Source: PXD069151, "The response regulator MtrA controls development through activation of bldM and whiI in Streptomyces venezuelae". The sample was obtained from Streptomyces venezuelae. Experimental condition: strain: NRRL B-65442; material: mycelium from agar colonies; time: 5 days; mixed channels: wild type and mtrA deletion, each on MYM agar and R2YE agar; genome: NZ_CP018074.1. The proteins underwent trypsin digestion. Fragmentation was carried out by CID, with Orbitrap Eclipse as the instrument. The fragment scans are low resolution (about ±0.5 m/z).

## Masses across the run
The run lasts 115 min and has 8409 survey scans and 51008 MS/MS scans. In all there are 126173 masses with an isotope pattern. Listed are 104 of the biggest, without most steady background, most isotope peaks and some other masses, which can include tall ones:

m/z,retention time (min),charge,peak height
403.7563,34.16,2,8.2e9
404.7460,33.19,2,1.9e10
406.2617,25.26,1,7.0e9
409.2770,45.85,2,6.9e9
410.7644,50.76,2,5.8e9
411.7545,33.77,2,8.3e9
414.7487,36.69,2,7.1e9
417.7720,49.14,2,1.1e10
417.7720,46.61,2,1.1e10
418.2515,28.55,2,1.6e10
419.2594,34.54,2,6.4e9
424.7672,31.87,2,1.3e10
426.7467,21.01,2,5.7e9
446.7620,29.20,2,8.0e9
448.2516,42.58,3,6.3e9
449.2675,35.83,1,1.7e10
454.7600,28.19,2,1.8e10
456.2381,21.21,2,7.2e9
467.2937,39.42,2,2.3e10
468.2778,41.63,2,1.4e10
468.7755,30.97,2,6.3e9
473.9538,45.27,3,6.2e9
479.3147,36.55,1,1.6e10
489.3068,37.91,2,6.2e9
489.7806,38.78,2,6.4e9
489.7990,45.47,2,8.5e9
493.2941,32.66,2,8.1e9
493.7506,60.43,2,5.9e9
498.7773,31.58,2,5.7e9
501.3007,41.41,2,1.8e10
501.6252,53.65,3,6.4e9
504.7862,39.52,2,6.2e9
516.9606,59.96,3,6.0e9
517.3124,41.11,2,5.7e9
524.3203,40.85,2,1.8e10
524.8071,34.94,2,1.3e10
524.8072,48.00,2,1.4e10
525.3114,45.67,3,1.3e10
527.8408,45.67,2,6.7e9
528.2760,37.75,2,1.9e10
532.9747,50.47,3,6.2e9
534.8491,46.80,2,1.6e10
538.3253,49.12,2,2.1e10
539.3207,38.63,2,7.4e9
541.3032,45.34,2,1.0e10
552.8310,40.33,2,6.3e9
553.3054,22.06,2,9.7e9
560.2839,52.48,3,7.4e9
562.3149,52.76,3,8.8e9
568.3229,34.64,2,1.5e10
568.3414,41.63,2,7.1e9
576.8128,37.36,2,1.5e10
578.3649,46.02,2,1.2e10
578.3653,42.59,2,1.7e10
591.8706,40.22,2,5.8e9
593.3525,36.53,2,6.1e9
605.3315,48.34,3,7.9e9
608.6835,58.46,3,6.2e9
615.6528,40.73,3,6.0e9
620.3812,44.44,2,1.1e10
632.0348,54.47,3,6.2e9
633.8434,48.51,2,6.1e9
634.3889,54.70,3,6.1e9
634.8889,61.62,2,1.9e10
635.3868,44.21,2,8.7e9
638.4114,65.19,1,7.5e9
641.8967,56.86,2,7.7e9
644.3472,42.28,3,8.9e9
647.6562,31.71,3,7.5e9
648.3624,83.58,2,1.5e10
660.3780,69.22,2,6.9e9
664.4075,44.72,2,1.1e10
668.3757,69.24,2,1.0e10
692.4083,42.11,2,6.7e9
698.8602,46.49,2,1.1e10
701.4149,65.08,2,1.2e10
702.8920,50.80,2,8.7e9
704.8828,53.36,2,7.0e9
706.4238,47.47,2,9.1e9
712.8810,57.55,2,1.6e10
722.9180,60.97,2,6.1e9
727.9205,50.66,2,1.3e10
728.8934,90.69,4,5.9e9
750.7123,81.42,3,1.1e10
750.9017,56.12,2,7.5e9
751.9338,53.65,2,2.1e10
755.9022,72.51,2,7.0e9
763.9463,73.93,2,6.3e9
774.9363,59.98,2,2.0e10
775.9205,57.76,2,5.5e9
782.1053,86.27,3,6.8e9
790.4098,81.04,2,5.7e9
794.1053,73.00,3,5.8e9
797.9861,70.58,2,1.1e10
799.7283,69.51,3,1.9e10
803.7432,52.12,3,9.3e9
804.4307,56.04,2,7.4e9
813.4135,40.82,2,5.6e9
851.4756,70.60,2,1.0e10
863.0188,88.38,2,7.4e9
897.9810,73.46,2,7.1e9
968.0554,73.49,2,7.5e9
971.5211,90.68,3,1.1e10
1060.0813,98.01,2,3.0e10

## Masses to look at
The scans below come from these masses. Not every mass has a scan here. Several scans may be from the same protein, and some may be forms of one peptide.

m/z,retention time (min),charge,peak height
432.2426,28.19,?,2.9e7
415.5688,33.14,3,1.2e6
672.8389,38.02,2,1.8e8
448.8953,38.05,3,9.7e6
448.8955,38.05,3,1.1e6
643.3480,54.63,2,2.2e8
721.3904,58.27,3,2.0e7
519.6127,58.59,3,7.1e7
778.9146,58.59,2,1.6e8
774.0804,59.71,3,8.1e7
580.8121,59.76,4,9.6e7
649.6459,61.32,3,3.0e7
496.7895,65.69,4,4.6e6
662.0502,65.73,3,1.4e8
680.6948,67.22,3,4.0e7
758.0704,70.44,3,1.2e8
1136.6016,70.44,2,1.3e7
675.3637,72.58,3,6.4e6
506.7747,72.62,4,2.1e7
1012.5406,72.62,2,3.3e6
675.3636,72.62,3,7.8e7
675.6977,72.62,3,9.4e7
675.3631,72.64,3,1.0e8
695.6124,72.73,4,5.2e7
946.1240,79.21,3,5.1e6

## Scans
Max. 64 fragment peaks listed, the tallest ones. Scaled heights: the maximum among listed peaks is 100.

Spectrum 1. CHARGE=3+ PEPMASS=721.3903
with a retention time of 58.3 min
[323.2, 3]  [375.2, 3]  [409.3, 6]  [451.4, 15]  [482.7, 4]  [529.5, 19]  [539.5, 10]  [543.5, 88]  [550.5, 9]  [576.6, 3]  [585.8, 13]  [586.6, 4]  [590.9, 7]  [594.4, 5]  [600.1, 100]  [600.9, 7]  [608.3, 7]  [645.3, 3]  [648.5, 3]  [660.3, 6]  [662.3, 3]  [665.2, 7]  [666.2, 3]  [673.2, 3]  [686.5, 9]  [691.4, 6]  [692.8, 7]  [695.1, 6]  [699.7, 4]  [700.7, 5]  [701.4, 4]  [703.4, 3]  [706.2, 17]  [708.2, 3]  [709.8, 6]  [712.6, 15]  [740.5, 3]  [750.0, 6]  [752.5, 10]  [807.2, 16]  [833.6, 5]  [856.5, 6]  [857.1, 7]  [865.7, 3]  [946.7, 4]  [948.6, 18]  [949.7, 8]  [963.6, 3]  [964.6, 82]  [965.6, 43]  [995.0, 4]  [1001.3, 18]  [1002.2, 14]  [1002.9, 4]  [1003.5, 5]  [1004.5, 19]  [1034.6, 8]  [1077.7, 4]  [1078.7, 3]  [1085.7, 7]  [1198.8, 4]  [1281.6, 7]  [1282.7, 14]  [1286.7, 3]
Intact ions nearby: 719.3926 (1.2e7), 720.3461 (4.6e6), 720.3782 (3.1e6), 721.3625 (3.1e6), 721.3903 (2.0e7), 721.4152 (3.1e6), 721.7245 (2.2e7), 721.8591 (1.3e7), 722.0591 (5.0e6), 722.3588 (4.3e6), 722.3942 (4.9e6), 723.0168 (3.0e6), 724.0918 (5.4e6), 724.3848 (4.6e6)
Annotation:
* 451.4 = y1
* 539.5 = y7++
* 543.5 = b7++
* 550.5 = y2
* 600.1 = b8++
* 703.4 = b4-NH3
* 706.2 = b10++
* 752.5 = y4
* 807.2 = b12++
* 833.6 = b5
* 946.7 = y6-H2O
* 948.6 = b6
* 949.7 = b6 M+1
* 964.6 = y6
* 965.6 = y6 M+1
* 1077.7 = y7
* 1078.7 = y7 M+1
* 1085.7 = b7
* 1198.8 = b8
Best hit: [TMTpro]-ESQALDHLPDSDVK[TMTpro]
Confidence: 0.99
Protein: RNA polymerase sigma factor (DEJ46_12980, A0A5P2API7)

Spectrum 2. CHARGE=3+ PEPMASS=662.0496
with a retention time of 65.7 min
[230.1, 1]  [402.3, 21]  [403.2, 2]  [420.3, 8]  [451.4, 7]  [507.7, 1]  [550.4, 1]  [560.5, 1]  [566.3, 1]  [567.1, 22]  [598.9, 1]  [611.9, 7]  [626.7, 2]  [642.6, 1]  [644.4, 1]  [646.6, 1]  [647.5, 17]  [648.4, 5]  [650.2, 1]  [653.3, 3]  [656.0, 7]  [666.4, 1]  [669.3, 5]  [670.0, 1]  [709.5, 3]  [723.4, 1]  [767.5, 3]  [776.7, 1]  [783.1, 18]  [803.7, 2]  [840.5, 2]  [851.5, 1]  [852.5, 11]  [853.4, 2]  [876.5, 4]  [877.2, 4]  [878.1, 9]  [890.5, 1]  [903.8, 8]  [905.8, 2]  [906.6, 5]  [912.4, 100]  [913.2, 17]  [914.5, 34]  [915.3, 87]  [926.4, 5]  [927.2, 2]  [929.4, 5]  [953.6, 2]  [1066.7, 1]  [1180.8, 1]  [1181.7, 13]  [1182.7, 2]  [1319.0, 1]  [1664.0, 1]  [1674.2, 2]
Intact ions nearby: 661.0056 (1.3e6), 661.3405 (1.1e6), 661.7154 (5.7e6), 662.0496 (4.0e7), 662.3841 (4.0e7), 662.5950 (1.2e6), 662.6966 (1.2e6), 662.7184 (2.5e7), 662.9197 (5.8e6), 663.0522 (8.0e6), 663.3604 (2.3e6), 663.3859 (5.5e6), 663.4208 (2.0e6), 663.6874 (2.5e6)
Annotation:
* 402.3 = y4++
* 420.3 = b1
* 451.4 = y1
* 567.1 = y7++
* 647.5 = y3
* 669.3 = b9++
* 767.5 = b11++
* 783.1 = y11++
* 852.5 = b5
* 853.4 = b5 M+1
* 953.6 = b6
* 1066.7 = b7
* 1181.7 = b8
* 1182.7 = b8 M+1
Best hit: [TMTpro]-DFVGETLDRPVK[TMTpro]
Confidence: 0.99
Protein: Dihydropteroate synthase (folP, A0A5P2AT08)

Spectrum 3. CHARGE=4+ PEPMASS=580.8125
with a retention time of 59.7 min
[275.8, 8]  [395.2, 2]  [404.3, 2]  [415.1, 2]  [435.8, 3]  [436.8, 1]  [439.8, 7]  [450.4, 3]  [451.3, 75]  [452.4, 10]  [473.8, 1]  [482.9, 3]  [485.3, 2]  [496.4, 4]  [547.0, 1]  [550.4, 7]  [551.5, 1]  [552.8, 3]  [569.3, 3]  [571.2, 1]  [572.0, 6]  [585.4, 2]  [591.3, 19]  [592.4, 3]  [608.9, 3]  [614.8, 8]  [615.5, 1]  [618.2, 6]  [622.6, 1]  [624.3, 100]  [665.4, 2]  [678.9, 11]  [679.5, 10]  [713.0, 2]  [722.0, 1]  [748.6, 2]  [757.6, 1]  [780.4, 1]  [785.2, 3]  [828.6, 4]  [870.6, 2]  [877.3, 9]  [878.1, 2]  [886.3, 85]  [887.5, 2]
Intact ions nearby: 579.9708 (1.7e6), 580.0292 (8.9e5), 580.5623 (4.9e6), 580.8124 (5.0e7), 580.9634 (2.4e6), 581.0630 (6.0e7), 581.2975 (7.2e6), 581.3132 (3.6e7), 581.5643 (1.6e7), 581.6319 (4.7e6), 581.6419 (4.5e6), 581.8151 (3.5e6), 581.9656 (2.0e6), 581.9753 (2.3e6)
Compared with scan 1, this peptide measures about 158.07 Da heavier. Shared peaks include that scan's y1 and y2. Shifted by that mass, divided by the ion's charge: that scan's b8++ to 678.9 (b10++ here), b12++ to 886.3 (b14++ here).
Annotation:
* 275.8 = y2++
* 451.3 = y1
* 452.4 = y1 M+1
* 482.9 = y6++
* 550.4 = y2
* 551.5 = y2 M+1
* 592.4 = b3
* 678.9 = b10++
* 828.6 = b13++
* 877.3 = b14-H2O++ or b14-NH3++
* 886.3 = b14++
Best hit: [TMTpro]-SAESQALDHLPDSDVK[TMTpro]
Confidence: 0.99
Protein: RNA polymerase sigma factor (DEJ46_12980, A0A5P2API7)

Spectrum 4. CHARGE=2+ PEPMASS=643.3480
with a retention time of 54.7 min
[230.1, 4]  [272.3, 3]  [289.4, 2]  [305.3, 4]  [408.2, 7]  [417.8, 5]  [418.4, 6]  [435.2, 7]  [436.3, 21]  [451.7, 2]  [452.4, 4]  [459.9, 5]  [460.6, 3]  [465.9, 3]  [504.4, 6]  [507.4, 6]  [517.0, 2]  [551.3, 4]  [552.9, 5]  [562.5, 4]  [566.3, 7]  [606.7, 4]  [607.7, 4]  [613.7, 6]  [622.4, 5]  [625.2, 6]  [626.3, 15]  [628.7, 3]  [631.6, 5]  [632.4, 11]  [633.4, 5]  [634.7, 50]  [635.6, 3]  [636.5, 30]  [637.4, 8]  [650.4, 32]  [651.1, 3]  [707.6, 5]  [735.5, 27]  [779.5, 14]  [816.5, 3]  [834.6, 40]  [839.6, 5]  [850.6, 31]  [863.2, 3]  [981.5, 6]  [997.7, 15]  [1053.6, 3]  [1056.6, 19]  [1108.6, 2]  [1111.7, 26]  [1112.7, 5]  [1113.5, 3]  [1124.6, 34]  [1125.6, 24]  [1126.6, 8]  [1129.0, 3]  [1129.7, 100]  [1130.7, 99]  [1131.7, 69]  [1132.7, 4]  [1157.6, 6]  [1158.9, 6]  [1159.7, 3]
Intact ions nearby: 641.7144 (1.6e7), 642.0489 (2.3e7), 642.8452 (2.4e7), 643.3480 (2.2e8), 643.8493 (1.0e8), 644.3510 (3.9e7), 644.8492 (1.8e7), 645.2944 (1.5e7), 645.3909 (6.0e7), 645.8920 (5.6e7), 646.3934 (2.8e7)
Annotation:
* 272.3 = y2-NH3
* 289.4 = y2
* 408.2 = a1
* 435.2 = y3-NH3
* 436.3 = b1
* 452.4 = y3
* 507.4 = b2
* 551.3 = y4
* 632.4 = y5-H2O
* 634.7 = precursor-H2O++
* 636.5 = b3
* 637.4 = b3 M+1
* 650.4 = y5
* 735.5 = b4
* 779.5 = y6
* 816.5 = b5-H2O
* 834.6 = b5
* 850.6 = y7
* 997.7 = b6
* 1111.7 = b7
* 1112.7 = b7 M+1
Best hit: [TMTpro]-MAEVVYNR
Confidence: 0.95
Protein: Endolytic murein transglycosylase (mltG, A0A5P2DG94)

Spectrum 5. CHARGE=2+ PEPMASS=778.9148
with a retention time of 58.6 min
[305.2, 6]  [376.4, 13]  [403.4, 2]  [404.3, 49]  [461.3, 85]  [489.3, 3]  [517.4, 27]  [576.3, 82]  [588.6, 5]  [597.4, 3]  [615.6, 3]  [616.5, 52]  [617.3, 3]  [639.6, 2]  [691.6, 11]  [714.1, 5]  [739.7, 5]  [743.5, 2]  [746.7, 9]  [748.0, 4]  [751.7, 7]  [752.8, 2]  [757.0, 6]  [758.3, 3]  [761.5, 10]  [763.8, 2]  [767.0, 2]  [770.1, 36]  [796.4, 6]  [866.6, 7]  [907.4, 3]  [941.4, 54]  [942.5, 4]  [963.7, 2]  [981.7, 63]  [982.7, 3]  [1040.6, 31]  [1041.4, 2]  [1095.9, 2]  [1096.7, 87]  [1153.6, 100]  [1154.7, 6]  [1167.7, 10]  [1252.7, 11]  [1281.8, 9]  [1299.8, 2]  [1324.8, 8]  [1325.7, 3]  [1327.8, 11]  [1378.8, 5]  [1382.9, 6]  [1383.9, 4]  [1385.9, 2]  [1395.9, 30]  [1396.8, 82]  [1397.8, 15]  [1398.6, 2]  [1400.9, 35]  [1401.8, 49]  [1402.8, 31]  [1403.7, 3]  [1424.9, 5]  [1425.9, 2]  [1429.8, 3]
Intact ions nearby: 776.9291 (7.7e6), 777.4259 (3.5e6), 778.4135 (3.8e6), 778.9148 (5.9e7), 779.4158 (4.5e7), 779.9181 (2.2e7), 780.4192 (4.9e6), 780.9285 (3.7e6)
Annotation:
* 376.4 = a1
* 404.3 = b1
* 461.3 = y4
* 489.3 = a2
* 517.4 = b2
* 576.3 = y5
* 588.6 = a3
* 616.5 = b3
* 761.5 = b4-H2O
* 770.1 = precursor-H2O++
* 866.6 = b5
* 941.4 = y8
* 942.5 = y8 M+1
* 963.7 = b6-H2O
* 981.7 = b6
* 982.7 = b6 M+1
* 1040.6 = y9
* 1041.4 = y9 M+1
* 1096.7 = b7
* 1153.6 = y10
* 1154.7 = y10 M+1
* 1167.7 = b8
* 1281.8 = b9
* 1382.9 = b10
* 1383.9 = b10 M+1
Best hit: [TMTpro]-VLVYSDDANTR
Confidence: 0.99
Protein: Response regulatory domain-containing protein (DEJ46_29095, A0A5P2AWI9)

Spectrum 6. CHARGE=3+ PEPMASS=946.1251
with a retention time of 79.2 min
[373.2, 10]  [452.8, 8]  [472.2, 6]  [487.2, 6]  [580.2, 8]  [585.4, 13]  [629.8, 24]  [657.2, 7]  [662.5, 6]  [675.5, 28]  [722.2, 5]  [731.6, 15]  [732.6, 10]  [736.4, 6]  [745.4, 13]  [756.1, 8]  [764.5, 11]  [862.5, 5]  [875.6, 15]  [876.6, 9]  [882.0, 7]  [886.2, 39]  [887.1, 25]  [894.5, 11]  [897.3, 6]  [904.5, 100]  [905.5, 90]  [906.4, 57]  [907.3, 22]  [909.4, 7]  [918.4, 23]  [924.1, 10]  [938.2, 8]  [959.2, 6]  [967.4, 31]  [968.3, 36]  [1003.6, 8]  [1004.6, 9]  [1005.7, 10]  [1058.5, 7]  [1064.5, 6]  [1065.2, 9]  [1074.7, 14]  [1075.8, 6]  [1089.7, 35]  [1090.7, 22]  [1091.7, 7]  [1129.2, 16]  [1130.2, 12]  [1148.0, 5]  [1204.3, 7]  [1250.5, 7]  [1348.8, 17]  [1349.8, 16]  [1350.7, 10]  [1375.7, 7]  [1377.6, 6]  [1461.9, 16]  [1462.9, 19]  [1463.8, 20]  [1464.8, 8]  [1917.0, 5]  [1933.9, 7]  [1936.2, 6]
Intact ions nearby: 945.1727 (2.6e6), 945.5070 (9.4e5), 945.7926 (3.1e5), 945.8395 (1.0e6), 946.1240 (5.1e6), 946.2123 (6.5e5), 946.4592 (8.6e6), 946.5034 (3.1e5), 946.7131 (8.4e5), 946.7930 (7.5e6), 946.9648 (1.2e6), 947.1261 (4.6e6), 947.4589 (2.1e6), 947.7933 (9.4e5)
Annotation:
* 452.8 = y9++
* 662.5 = b3
* 731.6 = b11++
* 736.4 = y7
* 875.6 = b6
* 876.6 = b6 M+1
* 882.0 = b14++
* 904.5 = y9
* 924.1 = y18++
* 967.4 = b16++
* 1003.6 = y10
* 1074.7 = y11
* 1075.8 = y11 M+1
* 1089.7 = b8
* 1090.7 = b8 M+1
* 1348.8 = b10
* 1349.8 = b10 M+1
* 1375.7 = y14
* 1461.9 = b11
Best hit: [TMTpro]-LDEGGVDVC[Carbamidomethyl]VLDGEAVPAGGMGVC[Carbamidomethyl]R
Confidence: 0.90
Protein: Response regulatory domain-containing protein (DEJ46_29095, A0A5P2AWI9)

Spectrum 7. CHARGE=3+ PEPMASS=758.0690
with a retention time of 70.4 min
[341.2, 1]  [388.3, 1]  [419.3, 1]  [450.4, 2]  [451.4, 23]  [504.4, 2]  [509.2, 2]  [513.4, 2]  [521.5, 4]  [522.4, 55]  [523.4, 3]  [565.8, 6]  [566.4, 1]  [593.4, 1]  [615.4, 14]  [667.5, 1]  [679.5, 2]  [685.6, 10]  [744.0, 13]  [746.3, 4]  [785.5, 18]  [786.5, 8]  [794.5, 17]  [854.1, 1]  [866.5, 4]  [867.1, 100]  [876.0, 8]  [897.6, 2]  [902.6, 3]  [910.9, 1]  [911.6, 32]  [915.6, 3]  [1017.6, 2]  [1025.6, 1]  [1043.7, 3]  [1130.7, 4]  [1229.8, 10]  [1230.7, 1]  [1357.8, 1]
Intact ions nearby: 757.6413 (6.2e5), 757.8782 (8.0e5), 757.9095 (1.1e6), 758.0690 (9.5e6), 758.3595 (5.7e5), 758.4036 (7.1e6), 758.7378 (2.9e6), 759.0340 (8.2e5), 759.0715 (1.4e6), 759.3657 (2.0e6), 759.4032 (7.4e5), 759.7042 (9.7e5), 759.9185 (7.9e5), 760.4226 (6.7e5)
Annotation:
* 451.4 = y1
* 504.4 = y2-H2O
* 522.4 = y2
* 523.4 = y2 M+1
* 565.8 = b8++
* 615.4 = b9++
* 685.6 = y3
* 744.0 = b11++
* 785.5 = b12-H2O++
* 794.5 = b12++
* 867.1 = b13-H2O++
* 876.0 = b13++
* 902.6 = b6
* 911.6 = b14++
* 915.6 = y5
* 1017.6 = b7
* 1043.7 = y6
* 1130.7 = b8
* 1229.8 = b9
* 1230.7 = b9 M+1
* 1357.8 = b10
Best hit: [TMTpro]-NPADAEDLVQETYAK[TMTpro]
Confidence: 0.99
Protein: RNA polymerase sigma factor (DEJ46_12980, A0A5P2API7)

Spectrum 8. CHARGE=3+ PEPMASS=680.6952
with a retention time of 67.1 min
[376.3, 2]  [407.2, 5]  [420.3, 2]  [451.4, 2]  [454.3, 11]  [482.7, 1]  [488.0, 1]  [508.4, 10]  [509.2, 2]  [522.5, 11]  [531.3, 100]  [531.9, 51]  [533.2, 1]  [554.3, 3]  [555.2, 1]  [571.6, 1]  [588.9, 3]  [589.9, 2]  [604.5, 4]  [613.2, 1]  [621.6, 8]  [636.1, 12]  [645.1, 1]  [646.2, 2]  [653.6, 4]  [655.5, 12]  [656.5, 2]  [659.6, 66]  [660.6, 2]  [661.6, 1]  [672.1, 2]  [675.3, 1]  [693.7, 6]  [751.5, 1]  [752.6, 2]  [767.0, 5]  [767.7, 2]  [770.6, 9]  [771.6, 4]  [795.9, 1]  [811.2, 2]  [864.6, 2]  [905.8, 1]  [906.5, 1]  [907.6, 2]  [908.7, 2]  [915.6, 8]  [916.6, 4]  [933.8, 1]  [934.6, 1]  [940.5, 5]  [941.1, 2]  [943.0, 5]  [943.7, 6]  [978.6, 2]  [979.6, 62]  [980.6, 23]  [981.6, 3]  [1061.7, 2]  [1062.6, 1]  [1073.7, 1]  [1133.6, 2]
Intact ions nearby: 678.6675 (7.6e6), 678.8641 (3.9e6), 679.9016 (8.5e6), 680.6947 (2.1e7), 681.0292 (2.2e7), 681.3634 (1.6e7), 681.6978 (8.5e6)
Annotation:
* 454.3 = y5++
* 508.4 = y2
* 509.2 = y2 M+1
* 522.5 = y7-H2O++
* 531.3 = y7++
* 588.9 = y8++
* 604.5 = b3
* 636.1 = b9++
* 655.5 = y3
* 656.5 = y3 M+1
* 693.7 = b10++
* 770.6 = y4
* 771.6 = y4 M+1
* 907.6 = y5
* 979.6 = b6
* 980.6 = b6 M+1
* 1061.7 = y7
* 1062.6 = y7 M+1
* 1133.6 = b8
Best hit: [TMTpro]-DAIM[Oxidation]IDPGHDFGK[TMTpro]
Confidence: 0.99
Protein: Dihydropteroate synthase (folP, A0A5P2AT08)

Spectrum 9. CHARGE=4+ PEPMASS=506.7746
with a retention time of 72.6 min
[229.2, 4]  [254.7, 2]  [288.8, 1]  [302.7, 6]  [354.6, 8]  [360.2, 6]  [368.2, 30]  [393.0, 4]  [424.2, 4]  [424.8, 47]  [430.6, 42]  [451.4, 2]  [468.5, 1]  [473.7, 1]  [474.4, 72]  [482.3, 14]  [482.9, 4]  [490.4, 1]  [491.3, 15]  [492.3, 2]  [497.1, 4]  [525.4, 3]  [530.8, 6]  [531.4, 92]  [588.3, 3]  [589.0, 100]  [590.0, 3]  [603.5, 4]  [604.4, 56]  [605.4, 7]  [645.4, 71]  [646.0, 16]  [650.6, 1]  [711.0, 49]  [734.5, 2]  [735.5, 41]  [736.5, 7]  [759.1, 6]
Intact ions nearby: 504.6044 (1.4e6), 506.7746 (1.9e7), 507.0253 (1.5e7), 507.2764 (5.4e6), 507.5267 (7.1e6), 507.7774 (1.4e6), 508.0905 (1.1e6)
Annotation:
* 254.7 = y2++
* 430.6 = y9+++
* 451.4 = y1
* 482.3 = b6++
* 491.3 = b2
* 492.3 = b2 M+1
* 589.0 = y8++
* 604.4 = b3
* 605.4 = b3 M+1
* 645.4 = y9++
* 711.0 = y10++
* 735.5 = b4
* 736.5 = b4 M+1
Best hit: [TMTpro]-DAIMIDPGHDFGK[TMTpro]
Confidence: 0.99
Protein: Dihydropteroate synthase (folP, A0A5P2AT08)

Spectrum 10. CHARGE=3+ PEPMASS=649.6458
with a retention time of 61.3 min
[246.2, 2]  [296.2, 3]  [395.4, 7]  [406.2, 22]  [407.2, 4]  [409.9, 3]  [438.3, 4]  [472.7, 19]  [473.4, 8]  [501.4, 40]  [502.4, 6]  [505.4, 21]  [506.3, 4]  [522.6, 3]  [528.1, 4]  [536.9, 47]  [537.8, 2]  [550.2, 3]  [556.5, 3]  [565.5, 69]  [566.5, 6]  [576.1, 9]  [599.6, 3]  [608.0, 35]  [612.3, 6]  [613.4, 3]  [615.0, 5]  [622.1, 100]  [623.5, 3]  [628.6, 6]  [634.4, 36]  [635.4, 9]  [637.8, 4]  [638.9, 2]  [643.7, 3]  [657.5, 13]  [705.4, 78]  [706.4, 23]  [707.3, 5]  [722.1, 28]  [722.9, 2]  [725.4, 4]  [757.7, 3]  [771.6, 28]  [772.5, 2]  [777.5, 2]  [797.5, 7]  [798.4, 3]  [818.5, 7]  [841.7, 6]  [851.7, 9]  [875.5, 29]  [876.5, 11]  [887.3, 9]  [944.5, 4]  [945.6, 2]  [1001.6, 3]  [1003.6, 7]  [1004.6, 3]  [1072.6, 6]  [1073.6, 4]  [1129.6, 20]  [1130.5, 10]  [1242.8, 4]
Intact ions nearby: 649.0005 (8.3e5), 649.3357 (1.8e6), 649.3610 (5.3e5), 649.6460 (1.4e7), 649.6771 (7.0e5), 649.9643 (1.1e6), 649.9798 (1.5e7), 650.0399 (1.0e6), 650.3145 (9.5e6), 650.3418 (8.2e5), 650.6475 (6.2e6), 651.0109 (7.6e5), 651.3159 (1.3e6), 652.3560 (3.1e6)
Annotation: nothing assigned
Best hit: no peptide assigned

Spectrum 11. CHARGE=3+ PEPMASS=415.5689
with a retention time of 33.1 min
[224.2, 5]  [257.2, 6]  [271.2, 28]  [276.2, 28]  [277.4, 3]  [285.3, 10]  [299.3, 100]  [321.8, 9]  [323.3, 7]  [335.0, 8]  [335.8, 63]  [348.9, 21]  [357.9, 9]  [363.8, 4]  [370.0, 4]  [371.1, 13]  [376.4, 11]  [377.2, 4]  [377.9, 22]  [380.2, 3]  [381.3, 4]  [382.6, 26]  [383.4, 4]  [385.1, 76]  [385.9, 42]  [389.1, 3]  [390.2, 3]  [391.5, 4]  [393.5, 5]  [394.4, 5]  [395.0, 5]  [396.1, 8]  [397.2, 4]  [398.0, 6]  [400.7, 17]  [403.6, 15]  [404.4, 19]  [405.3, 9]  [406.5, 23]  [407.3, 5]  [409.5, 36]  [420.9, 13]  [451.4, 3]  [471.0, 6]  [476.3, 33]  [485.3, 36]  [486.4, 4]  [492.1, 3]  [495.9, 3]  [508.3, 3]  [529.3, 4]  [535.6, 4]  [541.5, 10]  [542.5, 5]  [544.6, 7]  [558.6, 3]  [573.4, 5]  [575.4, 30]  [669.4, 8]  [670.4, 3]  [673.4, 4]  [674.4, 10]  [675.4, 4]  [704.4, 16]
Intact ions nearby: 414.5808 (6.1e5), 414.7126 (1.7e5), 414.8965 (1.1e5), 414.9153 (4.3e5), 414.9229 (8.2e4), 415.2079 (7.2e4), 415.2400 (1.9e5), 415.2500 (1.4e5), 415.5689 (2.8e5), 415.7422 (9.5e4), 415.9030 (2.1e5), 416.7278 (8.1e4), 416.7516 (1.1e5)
Annotation:
* 271.2 = b2++
* 276.2 = y2
* 335.8 = b3++
* 376.4 = a1 or b4-H2O++
* 385.1 = b4++
* 404.4 = b1
* 405.3 = y3
* 420.9 = b5++
* 476.3 = y4
* 485.3 = b6++
* 541.5 = b2
* 575.4 = y5
* 704.4 = y6
Best hit: [TMTpro]-VHEVAETR
Confidence: 0.99
Protein: Dihydropteroate synthase (folP, A0A5P2AT08)

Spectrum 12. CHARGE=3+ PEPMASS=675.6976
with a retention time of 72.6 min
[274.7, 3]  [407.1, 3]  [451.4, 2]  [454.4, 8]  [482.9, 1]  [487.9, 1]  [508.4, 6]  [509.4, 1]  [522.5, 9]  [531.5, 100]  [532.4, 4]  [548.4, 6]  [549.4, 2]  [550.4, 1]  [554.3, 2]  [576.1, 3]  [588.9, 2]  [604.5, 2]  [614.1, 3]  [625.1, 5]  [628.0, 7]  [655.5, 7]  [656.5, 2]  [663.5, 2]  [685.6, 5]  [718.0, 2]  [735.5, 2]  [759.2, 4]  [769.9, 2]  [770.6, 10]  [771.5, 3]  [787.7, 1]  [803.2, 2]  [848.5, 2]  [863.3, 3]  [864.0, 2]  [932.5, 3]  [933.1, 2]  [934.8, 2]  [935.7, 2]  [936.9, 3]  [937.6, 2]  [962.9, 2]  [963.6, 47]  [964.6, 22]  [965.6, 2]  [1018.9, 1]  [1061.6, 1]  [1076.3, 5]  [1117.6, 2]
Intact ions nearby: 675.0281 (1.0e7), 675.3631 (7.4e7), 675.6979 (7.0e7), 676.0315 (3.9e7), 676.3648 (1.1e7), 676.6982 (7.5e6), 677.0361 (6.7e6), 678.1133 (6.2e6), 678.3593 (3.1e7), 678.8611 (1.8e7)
Annotation:
* 451.4 = y1
* 454.4 = y5++
* 508.4 = y2
* 509.4 = y2 M+1
* 522.5 = y7-H2O++ or b7-NH3++
* 531.5 = y7++
* 588.9 = y8++
* 604.5 = b3
* 628.0 = b9++
* 655.5 = y3
* 656.5 = y3 M+1
* 685.6 = b10++
* 735.5 = b4
* 770.6 = y4
* 771.5 = y4 M+1
* 848.5 = b5
* 963.6 = b6
* 1061.6 = y7
* 1117.6 = b8
Best hit: [TMTpro]-DAIMIDPGHDFGK[TMTpro] selected as M+1
Confidence: 0.99
Protein: Dihydropteroate synthase (folP, A0A5P2AT08)

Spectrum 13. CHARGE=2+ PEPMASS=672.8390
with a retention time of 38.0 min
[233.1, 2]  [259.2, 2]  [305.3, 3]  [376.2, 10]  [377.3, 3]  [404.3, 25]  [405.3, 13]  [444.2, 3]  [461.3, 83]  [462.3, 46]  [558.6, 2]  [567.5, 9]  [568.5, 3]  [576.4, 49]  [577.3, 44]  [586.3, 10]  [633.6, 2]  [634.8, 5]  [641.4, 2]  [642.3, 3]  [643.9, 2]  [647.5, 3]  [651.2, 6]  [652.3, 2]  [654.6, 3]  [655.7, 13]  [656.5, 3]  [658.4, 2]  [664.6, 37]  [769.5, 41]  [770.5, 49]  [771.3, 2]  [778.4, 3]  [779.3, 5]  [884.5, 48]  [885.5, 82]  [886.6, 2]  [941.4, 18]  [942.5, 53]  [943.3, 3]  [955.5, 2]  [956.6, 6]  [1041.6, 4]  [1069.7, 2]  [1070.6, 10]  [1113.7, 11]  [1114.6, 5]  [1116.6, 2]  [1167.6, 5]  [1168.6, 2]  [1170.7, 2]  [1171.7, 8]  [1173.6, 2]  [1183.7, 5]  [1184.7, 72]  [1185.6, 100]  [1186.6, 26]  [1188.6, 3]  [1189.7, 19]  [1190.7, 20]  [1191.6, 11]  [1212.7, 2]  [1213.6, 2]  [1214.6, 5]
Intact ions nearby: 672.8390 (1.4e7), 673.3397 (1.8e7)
Relative to scan 5, this peptide measures about 212.15 Da lighter. The peaks in common include that scan's b1, y4, y5 and y8. Moved by the same mass: scan 5's b6 to 769.5 (b4 here), b7 to 884.5 (b5 here), b8 to 955.5 (b6 here), b9 to 1069.7 (b7 here), b10 to 1170.7 (b8 here).
Annotation:
* 259.2 = y2-NH3
* 376.2 = a1
* 404.3 = b1
* 444.2 = y4-NH3
* 461.3 = y4
* 567.5 = b2
* 568.5 = b2 M+1
* 576.4 = y5
* 769.5 = b4
* 778.4 = y7
* 884.5 = b5
* 941.4 = y8
* 955.5 = b6
* 1041.6 = a7
* 1069.7 = b7
* 1170.7 = b8
Best hit: [TMTpro]-VYSDDANTR
Confidence: 0.99
Protein: Response regulatory domain-containing protein (DEJ46_29095, A0A5P2AWI9)

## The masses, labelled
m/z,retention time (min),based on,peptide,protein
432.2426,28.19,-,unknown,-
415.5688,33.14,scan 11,[TMTpro]-VHEVAETR,folP
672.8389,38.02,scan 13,[TMTpro]-VYSDDANTR,Response regulatory domain-containing protein (A0A5P2AWI9)
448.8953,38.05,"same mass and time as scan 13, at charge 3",[TMTpro]-VYSDDANTR,Response regulatory domain-containing protein (A0A5P2AWI9)
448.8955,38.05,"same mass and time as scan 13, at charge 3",[TMTpro]-VYSDDANTR,Response regulatory domain-containing protein (A0A5P2AWI9)
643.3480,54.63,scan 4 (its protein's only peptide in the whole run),[TMTpro]-MAEVVYNR,mltG (rests on one peptide)
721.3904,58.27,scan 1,[TMTpro]-ESQALDHLPDSDVK[TMTpro],RNA polymerase sigma factor (A0A5P2API7)
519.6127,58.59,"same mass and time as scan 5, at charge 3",[TMTpro]-VLVYSDDANTR,Response regulatory domain-containing protein (A0A5P2AWI9)
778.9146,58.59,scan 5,[TMTpro]-VLVYSDDANTR,Response regulatory domain-containing protein (A0A5P2AWI9)
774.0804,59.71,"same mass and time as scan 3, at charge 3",[TMTpro]-SAESQALDHLPDSDVK[TMTpro],RNA polymerase sigma factor (A0A5P2API7)
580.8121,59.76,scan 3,[TMTpro]-SAESQALDHLPDSDVK[TMTpro],RNA polymerase sigma factor (A0A5P2API7)
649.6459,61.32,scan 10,unknown,-
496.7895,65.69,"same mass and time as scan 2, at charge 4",[TMTpro]-DFVGETLDRPVK[TMTpro],folP
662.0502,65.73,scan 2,[TMTpro]-DFVGETLDRPVK[TMTpro],folP
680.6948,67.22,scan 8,[TMTpro]-DAIM[Oxidation]IDPGHDFGK[TMTpro],folP
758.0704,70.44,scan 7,[TMTpro]-NPADAEDLVQETYAK[TMTpro],RNA polymerase sigma factor (A0A5P2API7)
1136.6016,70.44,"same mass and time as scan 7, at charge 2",[TMTpro]-NPADAEDLVQETYAK[TMTpro],RNA polymerase sigma factor (A0A5P2API7)
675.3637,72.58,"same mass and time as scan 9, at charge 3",[TMTpro]-DAIMIDPGHDFGK[TMTpro],folP
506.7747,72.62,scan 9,[TMTpro]-DAIMIDPGHDFGK[TMTpro],folP
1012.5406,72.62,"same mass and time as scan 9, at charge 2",[TMTpro]-DAIMIDPGHDFGK[TMTpro],folP
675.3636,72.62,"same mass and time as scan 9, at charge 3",[TMTpro]-DAIMIDPGHDFGK[TMTpro],folP
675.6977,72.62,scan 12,[TMTpro]-DAIMIDPGHDFGK[TMTpro] selected as M+1,folP
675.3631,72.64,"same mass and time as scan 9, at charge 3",[TMTpro]-DAIMIDPGHDFGK[TMTpro],folP
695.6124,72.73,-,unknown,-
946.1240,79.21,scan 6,[TMTpro]-LDEGGVDVC[Carbamidomethyl]VLDGEAVPAGGMGVC[Carbamidomethyl]R,Response regulatory domain-containing protein (A0A5P2AWI9)

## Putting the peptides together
- Scans 1, 3 and 7: 3 peptides of RNA polymerase sigma factor (DEJ46_12980, A0A5P2API7). These scans cover residues 102-116 and 179-194 of its 273 residues.
- Scans 2, 8, 9, 11 and 12: 3 peptides of Dihydropteroate synthase (folP, A0A5P2AT08). These scans cover residues 180-192, 222-233 and 256-263 of its 286 residues.
- Scans 5, 6 and 13: 3 peptides of Response regulatory domain-containing protein (DEJ46_29095, A0A5P2AWI9). These scans cover residues 7-17 and 50-74 of its 133 residues.